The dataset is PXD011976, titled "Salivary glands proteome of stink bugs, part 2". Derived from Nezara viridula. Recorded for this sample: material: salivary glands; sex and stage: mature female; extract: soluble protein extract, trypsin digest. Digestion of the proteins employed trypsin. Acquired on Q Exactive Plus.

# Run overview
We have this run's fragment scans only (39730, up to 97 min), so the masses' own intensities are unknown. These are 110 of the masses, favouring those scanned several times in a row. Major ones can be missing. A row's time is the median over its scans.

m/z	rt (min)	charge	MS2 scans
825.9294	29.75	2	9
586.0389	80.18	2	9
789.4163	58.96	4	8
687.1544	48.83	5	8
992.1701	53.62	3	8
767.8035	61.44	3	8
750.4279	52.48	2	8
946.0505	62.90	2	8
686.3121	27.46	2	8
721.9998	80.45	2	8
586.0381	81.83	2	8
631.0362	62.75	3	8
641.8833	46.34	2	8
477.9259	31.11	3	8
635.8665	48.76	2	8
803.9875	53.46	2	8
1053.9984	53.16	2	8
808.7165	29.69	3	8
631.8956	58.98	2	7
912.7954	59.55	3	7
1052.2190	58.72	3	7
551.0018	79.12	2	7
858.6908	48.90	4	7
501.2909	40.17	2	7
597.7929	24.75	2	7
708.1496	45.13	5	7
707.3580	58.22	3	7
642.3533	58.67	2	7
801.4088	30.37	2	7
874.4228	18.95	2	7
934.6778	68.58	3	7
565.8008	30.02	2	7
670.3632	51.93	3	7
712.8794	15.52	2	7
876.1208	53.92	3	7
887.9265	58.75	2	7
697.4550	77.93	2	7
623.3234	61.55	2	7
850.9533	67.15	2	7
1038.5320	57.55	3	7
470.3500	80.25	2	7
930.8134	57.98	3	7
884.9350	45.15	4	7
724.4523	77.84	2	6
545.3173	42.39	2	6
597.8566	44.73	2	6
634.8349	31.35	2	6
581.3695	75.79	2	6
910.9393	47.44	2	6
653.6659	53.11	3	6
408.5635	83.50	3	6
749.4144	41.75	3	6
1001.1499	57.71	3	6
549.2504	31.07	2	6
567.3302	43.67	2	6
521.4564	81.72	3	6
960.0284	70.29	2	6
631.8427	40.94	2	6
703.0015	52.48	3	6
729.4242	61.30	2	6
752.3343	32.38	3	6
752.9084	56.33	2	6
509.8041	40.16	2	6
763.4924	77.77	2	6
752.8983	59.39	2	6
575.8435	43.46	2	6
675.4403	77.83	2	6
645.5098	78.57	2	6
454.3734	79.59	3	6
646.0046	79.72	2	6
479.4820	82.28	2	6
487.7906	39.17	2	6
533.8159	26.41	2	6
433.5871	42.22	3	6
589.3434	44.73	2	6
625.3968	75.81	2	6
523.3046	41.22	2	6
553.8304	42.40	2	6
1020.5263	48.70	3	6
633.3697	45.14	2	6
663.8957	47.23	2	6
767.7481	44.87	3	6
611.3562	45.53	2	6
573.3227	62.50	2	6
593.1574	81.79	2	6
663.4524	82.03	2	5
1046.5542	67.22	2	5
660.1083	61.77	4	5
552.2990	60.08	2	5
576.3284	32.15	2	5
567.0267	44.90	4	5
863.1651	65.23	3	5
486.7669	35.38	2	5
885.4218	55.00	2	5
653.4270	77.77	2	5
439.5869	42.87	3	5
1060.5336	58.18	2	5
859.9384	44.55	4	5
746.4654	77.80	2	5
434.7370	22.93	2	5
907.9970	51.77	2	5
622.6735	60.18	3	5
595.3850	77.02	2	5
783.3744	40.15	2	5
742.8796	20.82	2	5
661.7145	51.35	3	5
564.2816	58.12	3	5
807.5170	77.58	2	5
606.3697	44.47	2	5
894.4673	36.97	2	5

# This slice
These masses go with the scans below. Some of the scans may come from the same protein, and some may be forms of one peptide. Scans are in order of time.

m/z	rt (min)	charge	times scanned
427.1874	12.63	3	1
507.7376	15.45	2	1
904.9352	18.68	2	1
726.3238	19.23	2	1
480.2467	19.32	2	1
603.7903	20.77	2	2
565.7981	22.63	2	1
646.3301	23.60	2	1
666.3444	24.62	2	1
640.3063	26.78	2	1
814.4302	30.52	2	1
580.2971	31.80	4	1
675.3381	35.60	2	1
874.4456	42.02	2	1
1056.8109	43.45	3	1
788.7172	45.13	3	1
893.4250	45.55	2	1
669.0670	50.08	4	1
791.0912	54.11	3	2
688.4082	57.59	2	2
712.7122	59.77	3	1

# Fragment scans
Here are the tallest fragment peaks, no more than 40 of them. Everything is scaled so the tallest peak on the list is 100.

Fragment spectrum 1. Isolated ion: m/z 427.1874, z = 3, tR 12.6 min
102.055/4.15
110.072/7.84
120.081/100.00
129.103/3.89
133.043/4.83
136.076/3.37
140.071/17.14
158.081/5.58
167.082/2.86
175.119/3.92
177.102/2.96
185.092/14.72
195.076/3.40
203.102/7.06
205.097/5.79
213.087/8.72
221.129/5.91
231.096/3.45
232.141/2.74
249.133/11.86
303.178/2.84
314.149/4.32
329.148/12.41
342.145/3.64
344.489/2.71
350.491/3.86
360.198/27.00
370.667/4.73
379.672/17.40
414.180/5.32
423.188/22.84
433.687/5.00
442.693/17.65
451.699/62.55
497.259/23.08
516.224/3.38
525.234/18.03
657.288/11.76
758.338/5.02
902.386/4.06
Ion assignments: F immonium 120.081, y9++ 451.699, y4+ 360.198, y5+ 497.259, y8++ 423.188, y10++ 525.234, y9-H2O++ 442.693, y7++ 379.672, y6++ 329.148, y5++ 249.133, y6+ 657.288, b2-H2O+ 213.087, H immonium 110.072, a2+ 203.102, internal FG 205.097, y8-H2O++ 414.180, y7+ 758.338, C(cam) immonium 133.043, y7-H2O++ 370.667, a1+ 102.055, y9+ 902.386, y1+ 175.119, y10+++ 350.491, b2+ 231.096, y10-H2O++ 516.224, internal FG-CO 177.102, y3+ 303.178, y2+ 232.141
Call: ETFGSTC(+57.02)HGAGR (0.99)

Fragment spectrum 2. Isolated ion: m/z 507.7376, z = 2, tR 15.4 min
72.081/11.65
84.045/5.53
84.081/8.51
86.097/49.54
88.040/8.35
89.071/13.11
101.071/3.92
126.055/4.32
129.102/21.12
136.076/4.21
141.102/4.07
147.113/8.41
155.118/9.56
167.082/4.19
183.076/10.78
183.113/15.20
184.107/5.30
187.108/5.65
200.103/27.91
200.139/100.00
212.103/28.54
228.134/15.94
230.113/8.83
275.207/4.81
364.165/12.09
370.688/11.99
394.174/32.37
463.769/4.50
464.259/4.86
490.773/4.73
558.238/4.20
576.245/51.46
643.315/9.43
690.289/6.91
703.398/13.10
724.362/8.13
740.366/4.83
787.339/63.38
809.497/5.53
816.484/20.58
Ion assignments: a2+ 200.139, y7+ 787.339, y5+ 576.245, L/I immonium 86.097, y7++ 394.174, internal PN 212.103, y1-H2O+ 129.102, b2+ 228.134, y3+ 364.165, K-NH3 immonium 84.081, y1+ 147.113, D immonium 88.040, y6+ 690.289, internal PN-CO 184.107, y5-H2O+ 558.238
Call: NLPNPDGC(+57.02)K (0.99)

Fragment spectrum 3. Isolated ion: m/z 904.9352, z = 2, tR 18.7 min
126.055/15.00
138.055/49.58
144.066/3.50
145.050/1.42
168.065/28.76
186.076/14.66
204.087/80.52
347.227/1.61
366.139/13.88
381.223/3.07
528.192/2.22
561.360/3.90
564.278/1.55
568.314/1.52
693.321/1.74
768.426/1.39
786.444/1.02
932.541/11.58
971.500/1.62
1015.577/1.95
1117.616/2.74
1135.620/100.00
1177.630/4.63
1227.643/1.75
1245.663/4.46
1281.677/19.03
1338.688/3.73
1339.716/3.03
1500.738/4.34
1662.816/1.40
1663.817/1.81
Ion assignments: Y1+ 1135.620, HexNAc oxonium 204.087, HexNAc fragment oxonium 138.055, HexNAc-2H2O oxonium 168.065, Y1+Fuc+ 1281.677, HexNAc-H2O oxonium 186.076, HexHexNAc oxonium 366.139, Y0+ 932.541, Y3+ 1500.738, y5+ 561.360, Y2+ 1338.688, HexNAc fragment oxonium 144.066, Hex2HexNAc oxonium 528.192, Y4+ 13C 1663.817, y3+ 347.227, b6-H2O+ 568.314, Y4+ 1662.816, b8-H2O+ 768.426, b8+ 786.444
Call: GTN(+876.32)VTLTVK (0.90)

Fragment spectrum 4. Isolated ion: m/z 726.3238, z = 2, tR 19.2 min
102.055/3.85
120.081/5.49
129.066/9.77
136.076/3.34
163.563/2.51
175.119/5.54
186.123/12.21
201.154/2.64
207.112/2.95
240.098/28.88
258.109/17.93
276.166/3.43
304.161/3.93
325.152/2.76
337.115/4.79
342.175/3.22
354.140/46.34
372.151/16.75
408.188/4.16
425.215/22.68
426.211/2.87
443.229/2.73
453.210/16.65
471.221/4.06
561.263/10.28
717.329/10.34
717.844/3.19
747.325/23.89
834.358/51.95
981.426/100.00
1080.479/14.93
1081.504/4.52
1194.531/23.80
Ion assignments: y8+ 981.426, y7+ 834.358, b3-H2O+ 354.140, b2-H2O+ 240.098, y6+ 747.325, y10+ 1194.531, b2+ 258.109, b3+ 372.151, b4-H2O+ 453.210, y4+ 561.263, y1+ 175.119, F immonium 120.081, b4+ 471.221, y2+ 304.161, a1+ 102.055, internal QNV 342.175
Call: EQNVFSGEQEER (0.99)

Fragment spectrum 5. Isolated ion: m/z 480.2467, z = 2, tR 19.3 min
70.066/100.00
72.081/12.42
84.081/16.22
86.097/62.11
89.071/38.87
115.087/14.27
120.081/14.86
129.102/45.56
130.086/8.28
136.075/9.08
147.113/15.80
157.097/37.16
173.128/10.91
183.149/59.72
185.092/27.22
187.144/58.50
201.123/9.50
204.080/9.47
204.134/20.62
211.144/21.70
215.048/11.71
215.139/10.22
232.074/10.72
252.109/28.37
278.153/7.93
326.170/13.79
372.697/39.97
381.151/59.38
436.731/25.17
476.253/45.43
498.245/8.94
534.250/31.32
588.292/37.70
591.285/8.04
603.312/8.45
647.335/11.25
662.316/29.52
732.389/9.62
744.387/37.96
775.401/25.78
Ion assignments: P immonium 70.066, L/I immonium 86.097, y1-H2O+ 129.102, y4+ 476.253, a2+ 157.097, y6+ 662.316, b2+ 185.092, y7+ 775.401, y8++ 436.731, K-NH3 immonium 84.081, y1+ 147.113, y1-NH3+ 130.086, y5+ 591.285, y2+ 278.153
Call: SPLADPTMK (0.99)

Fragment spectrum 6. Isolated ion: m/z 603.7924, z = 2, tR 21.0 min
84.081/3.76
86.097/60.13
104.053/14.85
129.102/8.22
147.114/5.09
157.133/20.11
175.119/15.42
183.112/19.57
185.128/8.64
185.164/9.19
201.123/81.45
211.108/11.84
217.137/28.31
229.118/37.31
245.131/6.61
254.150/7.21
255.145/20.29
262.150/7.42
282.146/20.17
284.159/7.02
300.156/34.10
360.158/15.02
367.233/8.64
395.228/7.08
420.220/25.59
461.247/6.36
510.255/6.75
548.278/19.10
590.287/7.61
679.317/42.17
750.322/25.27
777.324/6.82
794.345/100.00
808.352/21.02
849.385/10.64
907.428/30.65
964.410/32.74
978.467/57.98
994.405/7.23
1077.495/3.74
Ion assignments: y7+ 794.345, a2+ 201.123, L/I immonium 86.097, y9+ 978.467, y6+ 679.317, b2+ 229.118, b3+ 300.156, y8+ 907.428, y4+ 420.220, b3-H2O+ 282.146, internal AI-CO 157.133, y5+ 548.278, y1+ 175.119, internal IDM 360.158, M immonium 104.053, b2-H2O+ 211.108, internal AI 185.128, y2+ 262.150, b4-H2O+ 395.228, y7-NH3+ 777.324, b5-H2O+ 510.255
Call: EVAIDMQGTSR (0.99)

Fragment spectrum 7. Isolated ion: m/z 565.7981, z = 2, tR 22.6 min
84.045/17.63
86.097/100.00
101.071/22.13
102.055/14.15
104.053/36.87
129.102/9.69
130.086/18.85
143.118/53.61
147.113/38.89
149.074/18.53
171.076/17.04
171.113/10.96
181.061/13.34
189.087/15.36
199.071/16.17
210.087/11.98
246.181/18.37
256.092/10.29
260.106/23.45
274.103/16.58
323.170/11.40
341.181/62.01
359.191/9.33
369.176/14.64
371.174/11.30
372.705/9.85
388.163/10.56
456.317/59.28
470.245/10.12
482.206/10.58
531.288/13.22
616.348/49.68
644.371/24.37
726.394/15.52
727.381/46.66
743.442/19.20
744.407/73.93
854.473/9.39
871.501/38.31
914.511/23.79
Ion assignments: L/I immonium 86.097, y6+ 744.407, y4+ 456.317, internal GI-CO 143.118, y5+ 616.348, y6-NH3+ 727.381, y1+ 147.113, y8+ 914.511, Q immonium 101.071, y1-NH3+ 130.086, y2+ 246.181, E-H2O immonium 84.045, b3+ 274.103, b2-H2O+ 199.071, a2+ 189.087, b4-H2O+ 369.176, a1+ 102.055, internal C(+57.02)PL 371.174, internal GI 171.113, b3-H2O+ 256.092, internal C(+57.02)PLV 470.245, y6++ 372.705, y1-H2O+ 129.102
Call: ESGIQC(+57.02)PLVK (0.99)

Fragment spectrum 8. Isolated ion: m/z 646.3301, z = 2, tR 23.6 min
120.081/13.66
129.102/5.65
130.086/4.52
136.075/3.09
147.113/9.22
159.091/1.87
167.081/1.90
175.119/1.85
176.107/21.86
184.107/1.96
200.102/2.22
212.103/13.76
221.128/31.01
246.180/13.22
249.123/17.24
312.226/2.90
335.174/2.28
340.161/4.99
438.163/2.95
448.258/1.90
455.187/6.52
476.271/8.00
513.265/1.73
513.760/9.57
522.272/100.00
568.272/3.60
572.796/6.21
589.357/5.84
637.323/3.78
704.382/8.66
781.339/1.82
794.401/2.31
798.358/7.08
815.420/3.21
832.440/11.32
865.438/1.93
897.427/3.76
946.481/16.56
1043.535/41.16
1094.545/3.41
Ion assignments: y9++ 522.272, y9+ 1043.535, a2+ 221.128, b2+ 249.123, y8+ 946.481, internal PN 212.103, F immonium 120.081, y2+ 246.180, y7+ 832.440, y9-NH3++ 513.760, y1+ 147.113, y6+ 704.382, y4+ 476.271, internal PNQD 455.187, y10++ 572.796, y5+ 589.357, y1-H2O+ 129.102, internal PNQ 340.161, y1-NH3+ 130.086, precursor-H2O++ 637.323, internal PNQDI 568.272, y7-NH3+ 815.420, internal PN-CO 184.107, y9-H2O++ 513.265
Call: FTPNQDITEVK (0.99)

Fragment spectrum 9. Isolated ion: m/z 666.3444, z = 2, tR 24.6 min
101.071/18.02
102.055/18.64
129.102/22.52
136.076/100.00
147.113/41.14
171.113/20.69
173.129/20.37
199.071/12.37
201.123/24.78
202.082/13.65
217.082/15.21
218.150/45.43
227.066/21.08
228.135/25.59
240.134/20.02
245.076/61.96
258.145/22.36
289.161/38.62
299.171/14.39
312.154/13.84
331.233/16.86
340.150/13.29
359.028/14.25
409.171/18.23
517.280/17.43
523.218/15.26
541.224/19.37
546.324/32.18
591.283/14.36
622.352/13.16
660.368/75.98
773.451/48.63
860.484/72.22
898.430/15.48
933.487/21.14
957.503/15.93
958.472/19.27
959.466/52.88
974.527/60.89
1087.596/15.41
Ion assignments: y6+ 660.368, y8+ 860.484, b2+ 245.076, y9+ 974.527, y7+ 773.451, y2+ 218.150, y1+ 147.113, y5+ 546.324, internal LN 228.135, y2-NH3+ 201.123, y1-H2O+ 129.102, b2-H2O+ 227.066, b5-H2O+ 541.224, a1+ 102.055, Q immonium 101.071, y3+ 331.233, y9-NH3+ 957.503, a2+ 217.082, internal NS 202.082, b3-H2O+ 340.150
Call: EDLNSLNSQIAK (0.99)

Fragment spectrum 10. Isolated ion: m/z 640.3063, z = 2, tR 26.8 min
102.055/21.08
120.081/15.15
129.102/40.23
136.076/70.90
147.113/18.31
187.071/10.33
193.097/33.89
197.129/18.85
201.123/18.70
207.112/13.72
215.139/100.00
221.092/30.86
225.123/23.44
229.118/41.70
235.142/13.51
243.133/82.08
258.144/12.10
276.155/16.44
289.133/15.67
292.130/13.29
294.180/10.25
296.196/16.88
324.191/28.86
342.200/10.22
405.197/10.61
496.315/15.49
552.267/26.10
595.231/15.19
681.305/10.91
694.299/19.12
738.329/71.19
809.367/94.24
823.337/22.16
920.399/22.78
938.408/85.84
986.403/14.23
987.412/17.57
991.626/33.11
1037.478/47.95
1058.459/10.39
Ion assignments: a2+ 215.139, y7+ 809.367, y8+ 938.408, b2+ 243.133, y6+ 738.329, y9+ 1037.478, internal VE 229.118, y1-H2O+ 129.102, b3-H2O+ 324.191, y4+ 552.267, b2-H2O+ 225.123, y8-H2O+ 920.399, a1+ 102.055, internal VE-CO 201.123, y1+ 147.113, y2+ 276.155, F immonium 120.081, y2-H2O+ 258.144, y5+ 681.305, y3+ 405.197, internal GE 187.071, b3+ 342.200
Call: ELVEAGEFEEK (0.99)

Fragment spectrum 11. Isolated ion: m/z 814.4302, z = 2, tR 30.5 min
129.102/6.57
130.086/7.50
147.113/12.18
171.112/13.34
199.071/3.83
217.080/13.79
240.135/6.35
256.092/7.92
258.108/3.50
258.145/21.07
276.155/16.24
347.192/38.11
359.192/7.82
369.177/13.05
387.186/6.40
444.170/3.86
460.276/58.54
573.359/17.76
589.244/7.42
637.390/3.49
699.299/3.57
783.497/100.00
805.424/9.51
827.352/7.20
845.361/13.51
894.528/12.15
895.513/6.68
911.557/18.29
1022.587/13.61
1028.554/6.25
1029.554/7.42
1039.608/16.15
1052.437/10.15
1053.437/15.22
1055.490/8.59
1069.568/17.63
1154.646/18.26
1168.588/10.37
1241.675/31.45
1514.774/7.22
Ion assignments: y7+ 783.497, y4+ 460.276, y3+ 347.192, y11+ 1241.675, b3+ 258.145, y8+ 911.557, y10+ 1154.646, y5+ 573.359, y2+ 276.155, y9+ 1039.608, internal SE 217.080, y9-NH3+ 1022.587, b8+ 845.361, b2+ 171.112, b4-H2O+ 369.177, y1+ 147.113, y8-NH3+ 894.528, b11+ 1168.588, precursor-H2O++ 805.424, b10+ 1055.490, a4+ 359.192, y1-NH3+ 130.086, b6+ 589.244, y14+ 1514.774, b8-H2O+ 827.352, y1-H2O+ 129.102, b4+ 387.186, b3-H2O+ 240.135, internal SE-H2O 199.071, b7-H2O+ 699.299, internal PLILAE 637.390
Call: IGSESDQQPLILAEK (0.99)

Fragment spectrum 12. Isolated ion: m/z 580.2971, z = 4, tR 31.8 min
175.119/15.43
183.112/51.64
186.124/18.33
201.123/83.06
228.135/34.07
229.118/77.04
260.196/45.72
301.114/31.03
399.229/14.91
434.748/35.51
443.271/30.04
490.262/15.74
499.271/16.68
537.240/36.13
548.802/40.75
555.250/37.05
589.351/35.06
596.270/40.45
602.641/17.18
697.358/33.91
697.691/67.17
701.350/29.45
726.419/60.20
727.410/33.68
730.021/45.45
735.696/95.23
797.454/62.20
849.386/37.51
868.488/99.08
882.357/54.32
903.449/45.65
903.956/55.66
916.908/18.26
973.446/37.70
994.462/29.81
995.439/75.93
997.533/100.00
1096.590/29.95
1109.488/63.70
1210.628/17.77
Ion assignments: y9+ 997.533, y8+ 868.488, y20+++ 735.696, a2+ 201.123, b2+ 229.118, b9+ 995.439, y19+++ 13C 697.691, y7+ 797.454, y6+ 726.419, y16++ 13C 903.956, y2+ 260.196, y16++ 903.449, y10++ 548.802, b18++ 973.446, b8-NH3+ 849.386, y8++ 434.748, y5+ 589.351, internal LN 228.135, y19+++ 697.358, internal DAN 301.114, y10+ 1096.590, y11+ 1210.628, y16+++ 602.641, y9++ 499.271, y9-H2O++ 490.262, y7++ 399.229
Call: IDANVHDTELNVEAAHSEILK (0.99)

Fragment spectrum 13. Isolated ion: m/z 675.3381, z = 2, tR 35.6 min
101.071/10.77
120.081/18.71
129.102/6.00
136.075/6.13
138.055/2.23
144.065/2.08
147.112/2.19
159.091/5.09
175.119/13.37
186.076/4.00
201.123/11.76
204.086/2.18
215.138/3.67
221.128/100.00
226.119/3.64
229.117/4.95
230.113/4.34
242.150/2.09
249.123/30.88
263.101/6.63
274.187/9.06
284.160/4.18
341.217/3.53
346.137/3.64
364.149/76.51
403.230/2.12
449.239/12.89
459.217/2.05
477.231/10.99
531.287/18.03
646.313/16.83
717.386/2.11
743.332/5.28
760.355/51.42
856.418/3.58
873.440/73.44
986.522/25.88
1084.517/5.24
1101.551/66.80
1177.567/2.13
Ion assignments: a2+ 221.128, b3+ 364.149, y7+ 873.440, y9+ 1101.551, y6+ 760.355, b2+ 249.123, y8+ 986.522, F immonium 120.081, y4+ 531.287, y5+ 646.313, y1+ 175.119, a4+ 449.239, internal DI-CO 201.123, b4+ 477.231, Q immonium 101.071, y2+ 274.187, internal FD 263.101, y6-NH3+ 743.332, y9-NH3+ 1084.517, internal DI 229.117, b3-H2O+ 346.137, y7-NH3+ 856.418, internal ILN 341.217, y3+ 403.230
Call: TFDILNDQEVR (0.99)

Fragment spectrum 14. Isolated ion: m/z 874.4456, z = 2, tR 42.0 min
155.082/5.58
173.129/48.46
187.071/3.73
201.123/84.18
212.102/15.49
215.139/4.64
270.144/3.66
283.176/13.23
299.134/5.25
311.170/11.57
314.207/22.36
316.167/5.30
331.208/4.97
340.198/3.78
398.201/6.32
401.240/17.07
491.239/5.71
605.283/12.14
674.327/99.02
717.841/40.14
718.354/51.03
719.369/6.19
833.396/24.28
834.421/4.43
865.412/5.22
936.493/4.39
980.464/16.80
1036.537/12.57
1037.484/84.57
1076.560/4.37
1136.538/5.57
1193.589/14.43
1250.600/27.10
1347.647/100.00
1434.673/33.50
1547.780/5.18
Ion assignments: y13+ 1347.647, y13++ 674.327, y9+ 1037.484, b2+ 201.123, a2+ 173.129, y14++ 717.841, y14+ 1434.673, y12+ 1250.600, y7+ 833.396, b3+ 314.207, b4+ 401.240, y8+ 980.464, internal PGG 212.102, y5+ 605.283, internal PGGV 311.170, y4+ 491.239, internal PG 155.082, y10+ 1136.538, internal SPGG 299.134, y15+ 1547.780, y3+ 331.208
Call: SIISPGGVGFDINC(+57.02)GVR (0.99)

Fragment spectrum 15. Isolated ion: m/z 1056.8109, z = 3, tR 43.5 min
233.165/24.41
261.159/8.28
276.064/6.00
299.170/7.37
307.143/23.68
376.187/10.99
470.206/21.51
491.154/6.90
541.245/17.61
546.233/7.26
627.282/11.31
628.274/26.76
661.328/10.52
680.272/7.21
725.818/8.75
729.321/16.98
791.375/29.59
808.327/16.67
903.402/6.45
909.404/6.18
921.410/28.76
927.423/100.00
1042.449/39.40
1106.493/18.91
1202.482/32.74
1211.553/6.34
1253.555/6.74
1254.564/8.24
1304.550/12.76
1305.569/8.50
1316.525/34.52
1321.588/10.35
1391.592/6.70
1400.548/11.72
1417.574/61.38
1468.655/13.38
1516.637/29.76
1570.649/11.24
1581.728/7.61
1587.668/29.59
Ion assignments: y8+ 927.423, y12+ 1417.574, y9+ 1042.449, y11+ 1316.525, y10+ 1202.482, y13+ 1516.637, y14+ 1587.668, b8+ 921.410, y5+ 628.274, a2+ 233.165, y2+ 307.143, y3+ 470.206, b10+ 1106.493, y4+ 541.245, y6+ 729.321, b7+ 808.327, b13+ 1468.655, y12-NH3+ 1400.548, y14-NH3+ 1570.649, b3+ 376.187, b2+ 261.159, b11+ 13C 1254.564, b14+ 1581.728, internal QLG 299.170, b6+ 680.272, internal TNC(+57.02)D 491.154, b11+ 1253.555, b8-H2O+ 903.402, y8-H2O+ 909.404, internal DC(+57.02) 276.064
Call: FIDC(+57.02)GSQLGQFTNIAVTNC(+57.02)DPTTSAYC(+57.02)K (0.99)

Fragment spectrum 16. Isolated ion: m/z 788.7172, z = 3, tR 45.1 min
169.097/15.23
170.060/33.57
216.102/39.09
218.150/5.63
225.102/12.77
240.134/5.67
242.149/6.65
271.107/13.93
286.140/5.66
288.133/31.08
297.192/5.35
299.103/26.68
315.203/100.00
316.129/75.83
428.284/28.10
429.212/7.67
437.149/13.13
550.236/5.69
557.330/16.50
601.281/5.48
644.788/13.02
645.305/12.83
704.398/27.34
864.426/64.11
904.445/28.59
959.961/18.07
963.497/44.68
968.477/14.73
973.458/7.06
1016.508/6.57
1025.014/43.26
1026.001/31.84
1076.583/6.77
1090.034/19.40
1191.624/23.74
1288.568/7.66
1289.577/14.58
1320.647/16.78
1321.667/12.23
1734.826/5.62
Ion assignments: y3+ 315.203, b2+ 316.129, y7+ 864.426, y8+ 963.497, y17++ 1025.014, a2+ 288.133, y15++ 904.445, y4+ 428.284, y6+ 704.398, y16-NH3++ 959.961, y11+ 1320.647, y5+ 557.330, internal PA 169.097, y16++ 968.477, internal C(+57.02)FE 437.149, b10++ 644.788, b3+ 429.212, b10+ 1288.568, y9+ 1076.583, internal LQ 242.149, y17-NH3++ 1016.508, internal C(+57.02)FEL 550.236, y2+ 218.150, y3-H2O+ 297.192
Call: WELQTEEKEDIVC(+57.02)FELPAK (0.99)

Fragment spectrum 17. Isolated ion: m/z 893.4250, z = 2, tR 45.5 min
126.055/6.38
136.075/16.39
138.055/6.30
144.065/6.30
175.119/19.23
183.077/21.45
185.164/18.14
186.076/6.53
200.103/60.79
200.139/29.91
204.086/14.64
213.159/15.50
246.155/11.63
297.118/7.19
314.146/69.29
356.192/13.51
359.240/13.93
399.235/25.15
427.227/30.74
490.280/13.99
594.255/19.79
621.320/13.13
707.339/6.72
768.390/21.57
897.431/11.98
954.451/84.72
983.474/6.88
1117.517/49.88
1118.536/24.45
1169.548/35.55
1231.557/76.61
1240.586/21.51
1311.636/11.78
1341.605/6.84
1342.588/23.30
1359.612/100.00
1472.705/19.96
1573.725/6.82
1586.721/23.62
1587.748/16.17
Ion assignments: y11+ 1359.612, y8+ 954.451, y10+ 1231.557, b3+ 314.146, b2+ 200.103, y9+ 1117.517, b4+ 427.227, a4+ 399.235, y11-NH3+ 1342.588, y6+ 768.390, b2-NH3+ 183.077, y12+ 1472.705, y1+ 175.119, Y immonium 136.075, y4+ 490.280, y3+ 359.240, internal QNI 356.192, y5+ 621.320, y7+ 897.431, y2+ 246.155, b3-NH3+ 297.118, y11-H2O+ 1341.605
Call: AQNIQNYGEFMMLAR (0.99)

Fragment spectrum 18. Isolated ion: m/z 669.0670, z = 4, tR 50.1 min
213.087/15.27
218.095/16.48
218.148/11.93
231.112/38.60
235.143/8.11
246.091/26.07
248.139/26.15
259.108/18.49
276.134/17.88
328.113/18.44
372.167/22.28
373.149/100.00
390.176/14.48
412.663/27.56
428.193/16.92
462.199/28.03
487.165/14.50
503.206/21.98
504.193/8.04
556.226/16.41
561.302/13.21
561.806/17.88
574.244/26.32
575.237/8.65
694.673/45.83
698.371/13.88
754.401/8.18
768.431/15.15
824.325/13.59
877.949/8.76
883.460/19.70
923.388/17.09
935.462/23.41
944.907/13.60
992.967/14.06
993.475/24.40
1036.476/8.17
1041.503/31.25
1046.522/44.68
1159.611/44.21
Ion assignments: b3-NH3+ 373.149, y18+++ 694.673, y9+ 1046.522, y10+ 1159.611, y18++ 1041.503, b5-H2O+ 574.244, a2+ 248.139, internal NM 246.091, y17++ 13C 993.475, y16++ 935.462, b3-H2O+ 372.167, b4-H2O+ 503.206, y8+ 883.460, b2-NH3+ 259.108, internal PDD 328.113, b2+ 276.134, internal NM-CO 218.095, internal PDDLD 556.226, internal PD 213.087, y7+ 768.431, b3+ 390.176, y17++ 992.967, y12++ 698.371, b16-NH3++ 944.907, y2+ 218.148, y15++ 877.949, b4-NH3+ 504.193
Call: QFNMAPDDLDMHVIYDVSHNIAK (0.99)

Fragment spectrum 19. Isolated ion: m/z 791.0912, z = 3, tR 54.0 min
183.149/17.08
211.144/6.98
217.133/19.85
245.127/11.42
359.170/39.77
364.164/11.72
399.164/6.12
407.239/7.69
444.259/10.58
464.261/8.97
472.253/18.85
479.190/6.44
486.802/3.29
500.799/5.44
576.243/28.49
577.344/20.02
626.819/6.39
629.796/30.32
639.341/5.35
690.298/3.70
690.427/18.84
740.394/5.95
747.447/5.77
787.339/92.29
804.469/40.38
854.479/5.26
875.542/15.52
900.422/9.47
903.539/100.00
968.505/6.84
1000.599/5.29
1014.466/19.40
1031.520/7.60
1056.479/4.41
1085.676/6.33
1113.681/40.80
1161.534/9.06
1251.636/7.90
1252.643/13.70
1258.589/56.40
Relative to scan 2, the neutral mass is about 1356.79 Da heavier. Recurring here: that scan's y3+, y5+ and y7+.
Ion assignments: b10+ 903.539, y7+ 787.339, y11+ 1258.589, b12+ 1113.681, b9+ 804.469, internal PFN 359.170, y11++ 629.796, y5+ 576.243, b6+ 577.344, internal PF-CO 217.133, y9+ 1014.466, internal IPFN 472.253, b7+ 690.427, internal PI-CO 183.149, a10+ 875.542, y3+ 364.164, internal PF 245.127, y8+ 900.422, y10+ 1161.534, b5+ 464.261, b4+ 407.239, internal PI 211.144, y4+ 479.190, a12+ 1085.676, b8+ 747.447, b11++ 500.799, b11+ 1000.599
Call: AVVHGILGGVPIPFNLPNPDGC(+57.02)K (0.99)
Likely also present: SLNAPDDQLYPWDLTSTYIR (3+, m/z 790.05): y5+ 639.341, y6+ 740.394, y8+ 968.505, y10+ 1251.636

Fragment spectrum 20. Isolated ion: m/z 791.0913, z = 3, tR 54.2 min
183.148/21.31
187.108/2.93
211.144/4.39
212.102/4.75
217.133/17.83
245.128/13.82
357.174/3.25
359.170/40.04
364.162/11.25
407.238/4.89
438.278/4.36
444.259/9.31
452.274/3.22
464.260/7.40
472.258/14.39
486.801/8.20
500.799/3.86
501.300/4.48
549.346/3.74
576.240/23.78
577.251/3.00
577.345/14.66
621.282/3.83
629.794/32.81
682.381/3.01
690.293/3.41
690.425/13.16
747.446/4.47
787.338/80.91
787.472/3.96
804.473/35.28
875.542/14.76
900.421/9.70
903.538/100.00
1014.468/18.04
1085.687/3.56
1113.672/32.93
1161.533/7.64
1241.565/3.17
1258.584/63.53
The same precursor as scan 19 and at about the same time. Shared peaks include scan 19's y3+, y5+, y7+, y8+, y9+, y10+, y11+ and y11++.
Ion assignments: b10+ 903.538, y7+ 787.338, y11+ 1258.584, internal PFN 359.170, b9+ 804.473, b12+ 1113.672, y11++ 629.794, y5+ 576.240, internal PI-CO 183.148, y9+ 1014.468, internal PF-CO 217.133, a10+ 875.542, b6+ 577.345, internal PF 245.128, b7+ 690.425, y3+ 364.162, y8+ 900.421, y10+ 1161.533, b5+ 464.260, b4+ 407.238, internal PN 212.102, b11++ 13C 501.300, b8+ 747.446, internal PI 211.144, b11++ 500.799, y11-NH3++ 621.282, a6+ 549.346, y6+ 690.293, b10++ 452.274, y11-NH3+ 1241.565
Call: AVVHGILGGVPIPFNLPNPDGC(+57.02)K (0.99)

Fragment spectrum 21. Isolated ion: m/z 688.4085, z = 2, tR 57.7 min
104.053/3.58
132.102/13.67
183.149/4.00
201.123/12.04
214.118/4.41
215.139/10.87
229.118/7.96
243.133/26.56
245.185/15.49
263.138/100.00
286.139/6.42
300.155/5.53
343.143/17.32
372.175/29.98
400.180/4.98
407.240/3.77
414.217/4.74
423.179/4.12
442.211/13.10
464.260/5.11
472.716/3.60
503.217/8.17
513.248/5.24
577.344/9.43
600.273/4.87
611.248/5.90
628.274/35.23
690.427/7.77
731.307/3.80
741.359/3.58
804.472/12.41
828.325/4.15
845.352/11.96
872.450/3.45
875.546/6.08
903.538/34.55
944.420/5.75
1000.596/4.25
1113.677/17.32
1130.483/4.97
Compared with scan 19, the neutral mass is about 995.45 Da lighter. Shared peaks include scan 19's b4+, b5+, b6+, b7+, b9+, b10+, b11+ and b12+. Moved by the same mass: that scan's y11+ to 263.138 (y2+ here).
Ion assignments: y2+ 263.138, b10+ 903.538, b12+ 1113.677, b9+ 804.472, b6+ 577.344, b7+ 690.427, a10+ 875.546, b5+ 464.260, internal GGV 214.118, b11+ 1000.596, b4+ 407.240
Call: AVVHGILGGVPIPF (0.99)

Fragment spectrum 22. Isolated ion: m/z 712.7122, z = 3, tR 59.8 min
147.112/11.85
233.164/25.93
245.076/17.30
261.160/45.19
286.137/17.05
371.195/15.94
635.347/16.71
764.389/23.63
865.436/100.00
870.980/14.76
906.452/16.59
Ion assignments: y7+ 865.436, b2+ 261.160, a2+ 233.164, y6+ 764.389, internal DE 245.076, internal GLD 286.137, y5+ 635.347, y1+ 147.112
Call: IFLEQIGLDELTENNFIK (0.90)

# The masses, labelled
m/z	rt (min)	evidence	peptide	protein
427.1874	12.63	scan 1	ETFGSTC(+57.02)HGAGR	RNA-splicing ligase RtcB homolog (A0A9P0MTN0)
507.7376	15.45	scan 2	NLPNPDGC(+57.02)K	MD-2-related lipid-recognition domain-containing protein (A0A9P0H4J3)
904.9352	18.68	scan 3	GTN(+876.32)VTLTVK	MD-2-related lipid-recognition domain-containing protein (A0A9P0H4J3)
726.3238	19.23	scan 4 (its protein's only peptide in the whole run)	EQNVFSGEQEER	Myeloid leukemia factor (A0A9P0HRL4) (rests on one peptide)
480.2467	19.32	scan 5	SPLADPTMK	Carbohydrate kinase FGGY C-terminal domain-containing protein (A0A9P0HK20)
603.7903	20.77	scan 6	EVAIDMQGTSR	t-SNARE coiled-coil homology domain-containing protein (A0A9P0MWI8)
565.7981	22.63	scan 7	ESGIQC(+57.02)PLVK	MD-2-related lipid-recognition domain-containing protein (A0A9P0H4J3)
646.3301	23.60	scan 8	FTPNQDITEVK	MD-2-related lipid-recognition domain-containing protein (A0A9P0H4J3)
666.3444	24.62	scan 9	EDLNSLNSQIAK	t-SNARE coiled-coil homology domain-containing protein (A0A9P0MWI8)
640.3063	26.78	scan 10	ELVEAGEFEEK	Thioredoxin domain-containing protein (A0A9P0HMS1)
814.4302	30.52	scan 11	IGSESDQQPLILAEK	t-SNARE coiled-coil homology domain-containing protein (A0A9P0MWI8)
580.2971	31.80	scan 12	IDANVHDTELNVEAAHSEILK	t-SNARE coiled-coil homology domain-containing protein (A0A9P0MWI8)
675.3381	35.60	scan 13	TFDILNDQEVR	Thioredoxin domain-containing protein (A0A9P0HMS1)
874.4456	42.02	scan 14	SIISPGGVGFDINC(+57.02)GVR	RNA-splicing ligase RtcB homolog (A0A9P0MTN0)
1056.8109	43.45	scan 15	FIDC(+57.02)GSQLGQFTNIAVTNC(+57.02)DPTTSAYC(+57.02)K	MD-2-related lipid-recognition domain-containing protein (A0A9P0H4J3)
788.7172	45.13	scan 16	WELQTEEKEDIVC(+57.02)FELPAK	MD-2-related lipid-recognition domain-containing protein (A0A9P0H4J3)
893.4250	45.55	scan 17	AQNIQNYGEFMMLAR	t-SNARE coiled-coil homology domain-containing protein (A0A9P0MWI8)
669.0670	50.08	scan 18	QFNMAPDDLDMHVIYDVSHNIAK	RNA-splicing ligase RtcB homolog (A0A9P0MTN0)
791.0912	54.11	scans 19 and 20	AVVHGILGGVPIPFNLPNPDGC(+57.02)K	MD-2-related lipid-recognition domain-containing protein (A0A9P0H4J3)
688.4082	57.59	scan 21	AVVHGILGGVPIPF	MD-2-related lipid-recognition domain-containing protein (A0A9P0H4J3)
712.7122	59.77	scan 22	IFLEQIGLDELTENNFIK	Carbohydrate kinase FGGY C-terminal domain-containing protein (A0A9P0HK20)

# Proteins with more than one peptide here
- Scans 1, 14 and 18: 3 peptides of RNA-splicing ligase RtcB homolog (NEZAVI_LOCUS12970, A0A9P0MTN0). These scans cover residues 110-126, 336-358 and 422-433 of its 506 residues.
- Scans 2, 3, 7, 8, 15, 16, 19, 20 and 21: 8 peptides of MD-2-related lipid-recognition domain-containing protein (NEZAVI_LOCUS4454, A0A9P0H4J3). These scans cover residues 26-53, 57-109 and 134-152 of its 154 residues.
- Scans 5 and 22: 2 peptides of Carbohydrate kinase FGGY C-terminal domain-containing protein (NEZAVI_LOCUS12542, A0A9P0HK20). These scans cover residues 59-76 and 245-253 of its 327 residues.
- Scans 6, 9, 11, 12 and 17: 5 peptides of t-SNARE coiled-coil homology domain-containing protein (NEZAVI_LOCUS15313, A0A9P0MWI8). These scans cover residues 8-22, 82-96, 138-149, 234-244 and 301-321 of its 352 residues.
- Scans 10 and 13: 2 peptides of Thioredoxin domain-containing protein (NEZAVI_LOCUS12721, A0A9P0HMS1). These scans cover residues 178-188 and 218-228 of its 333 residues.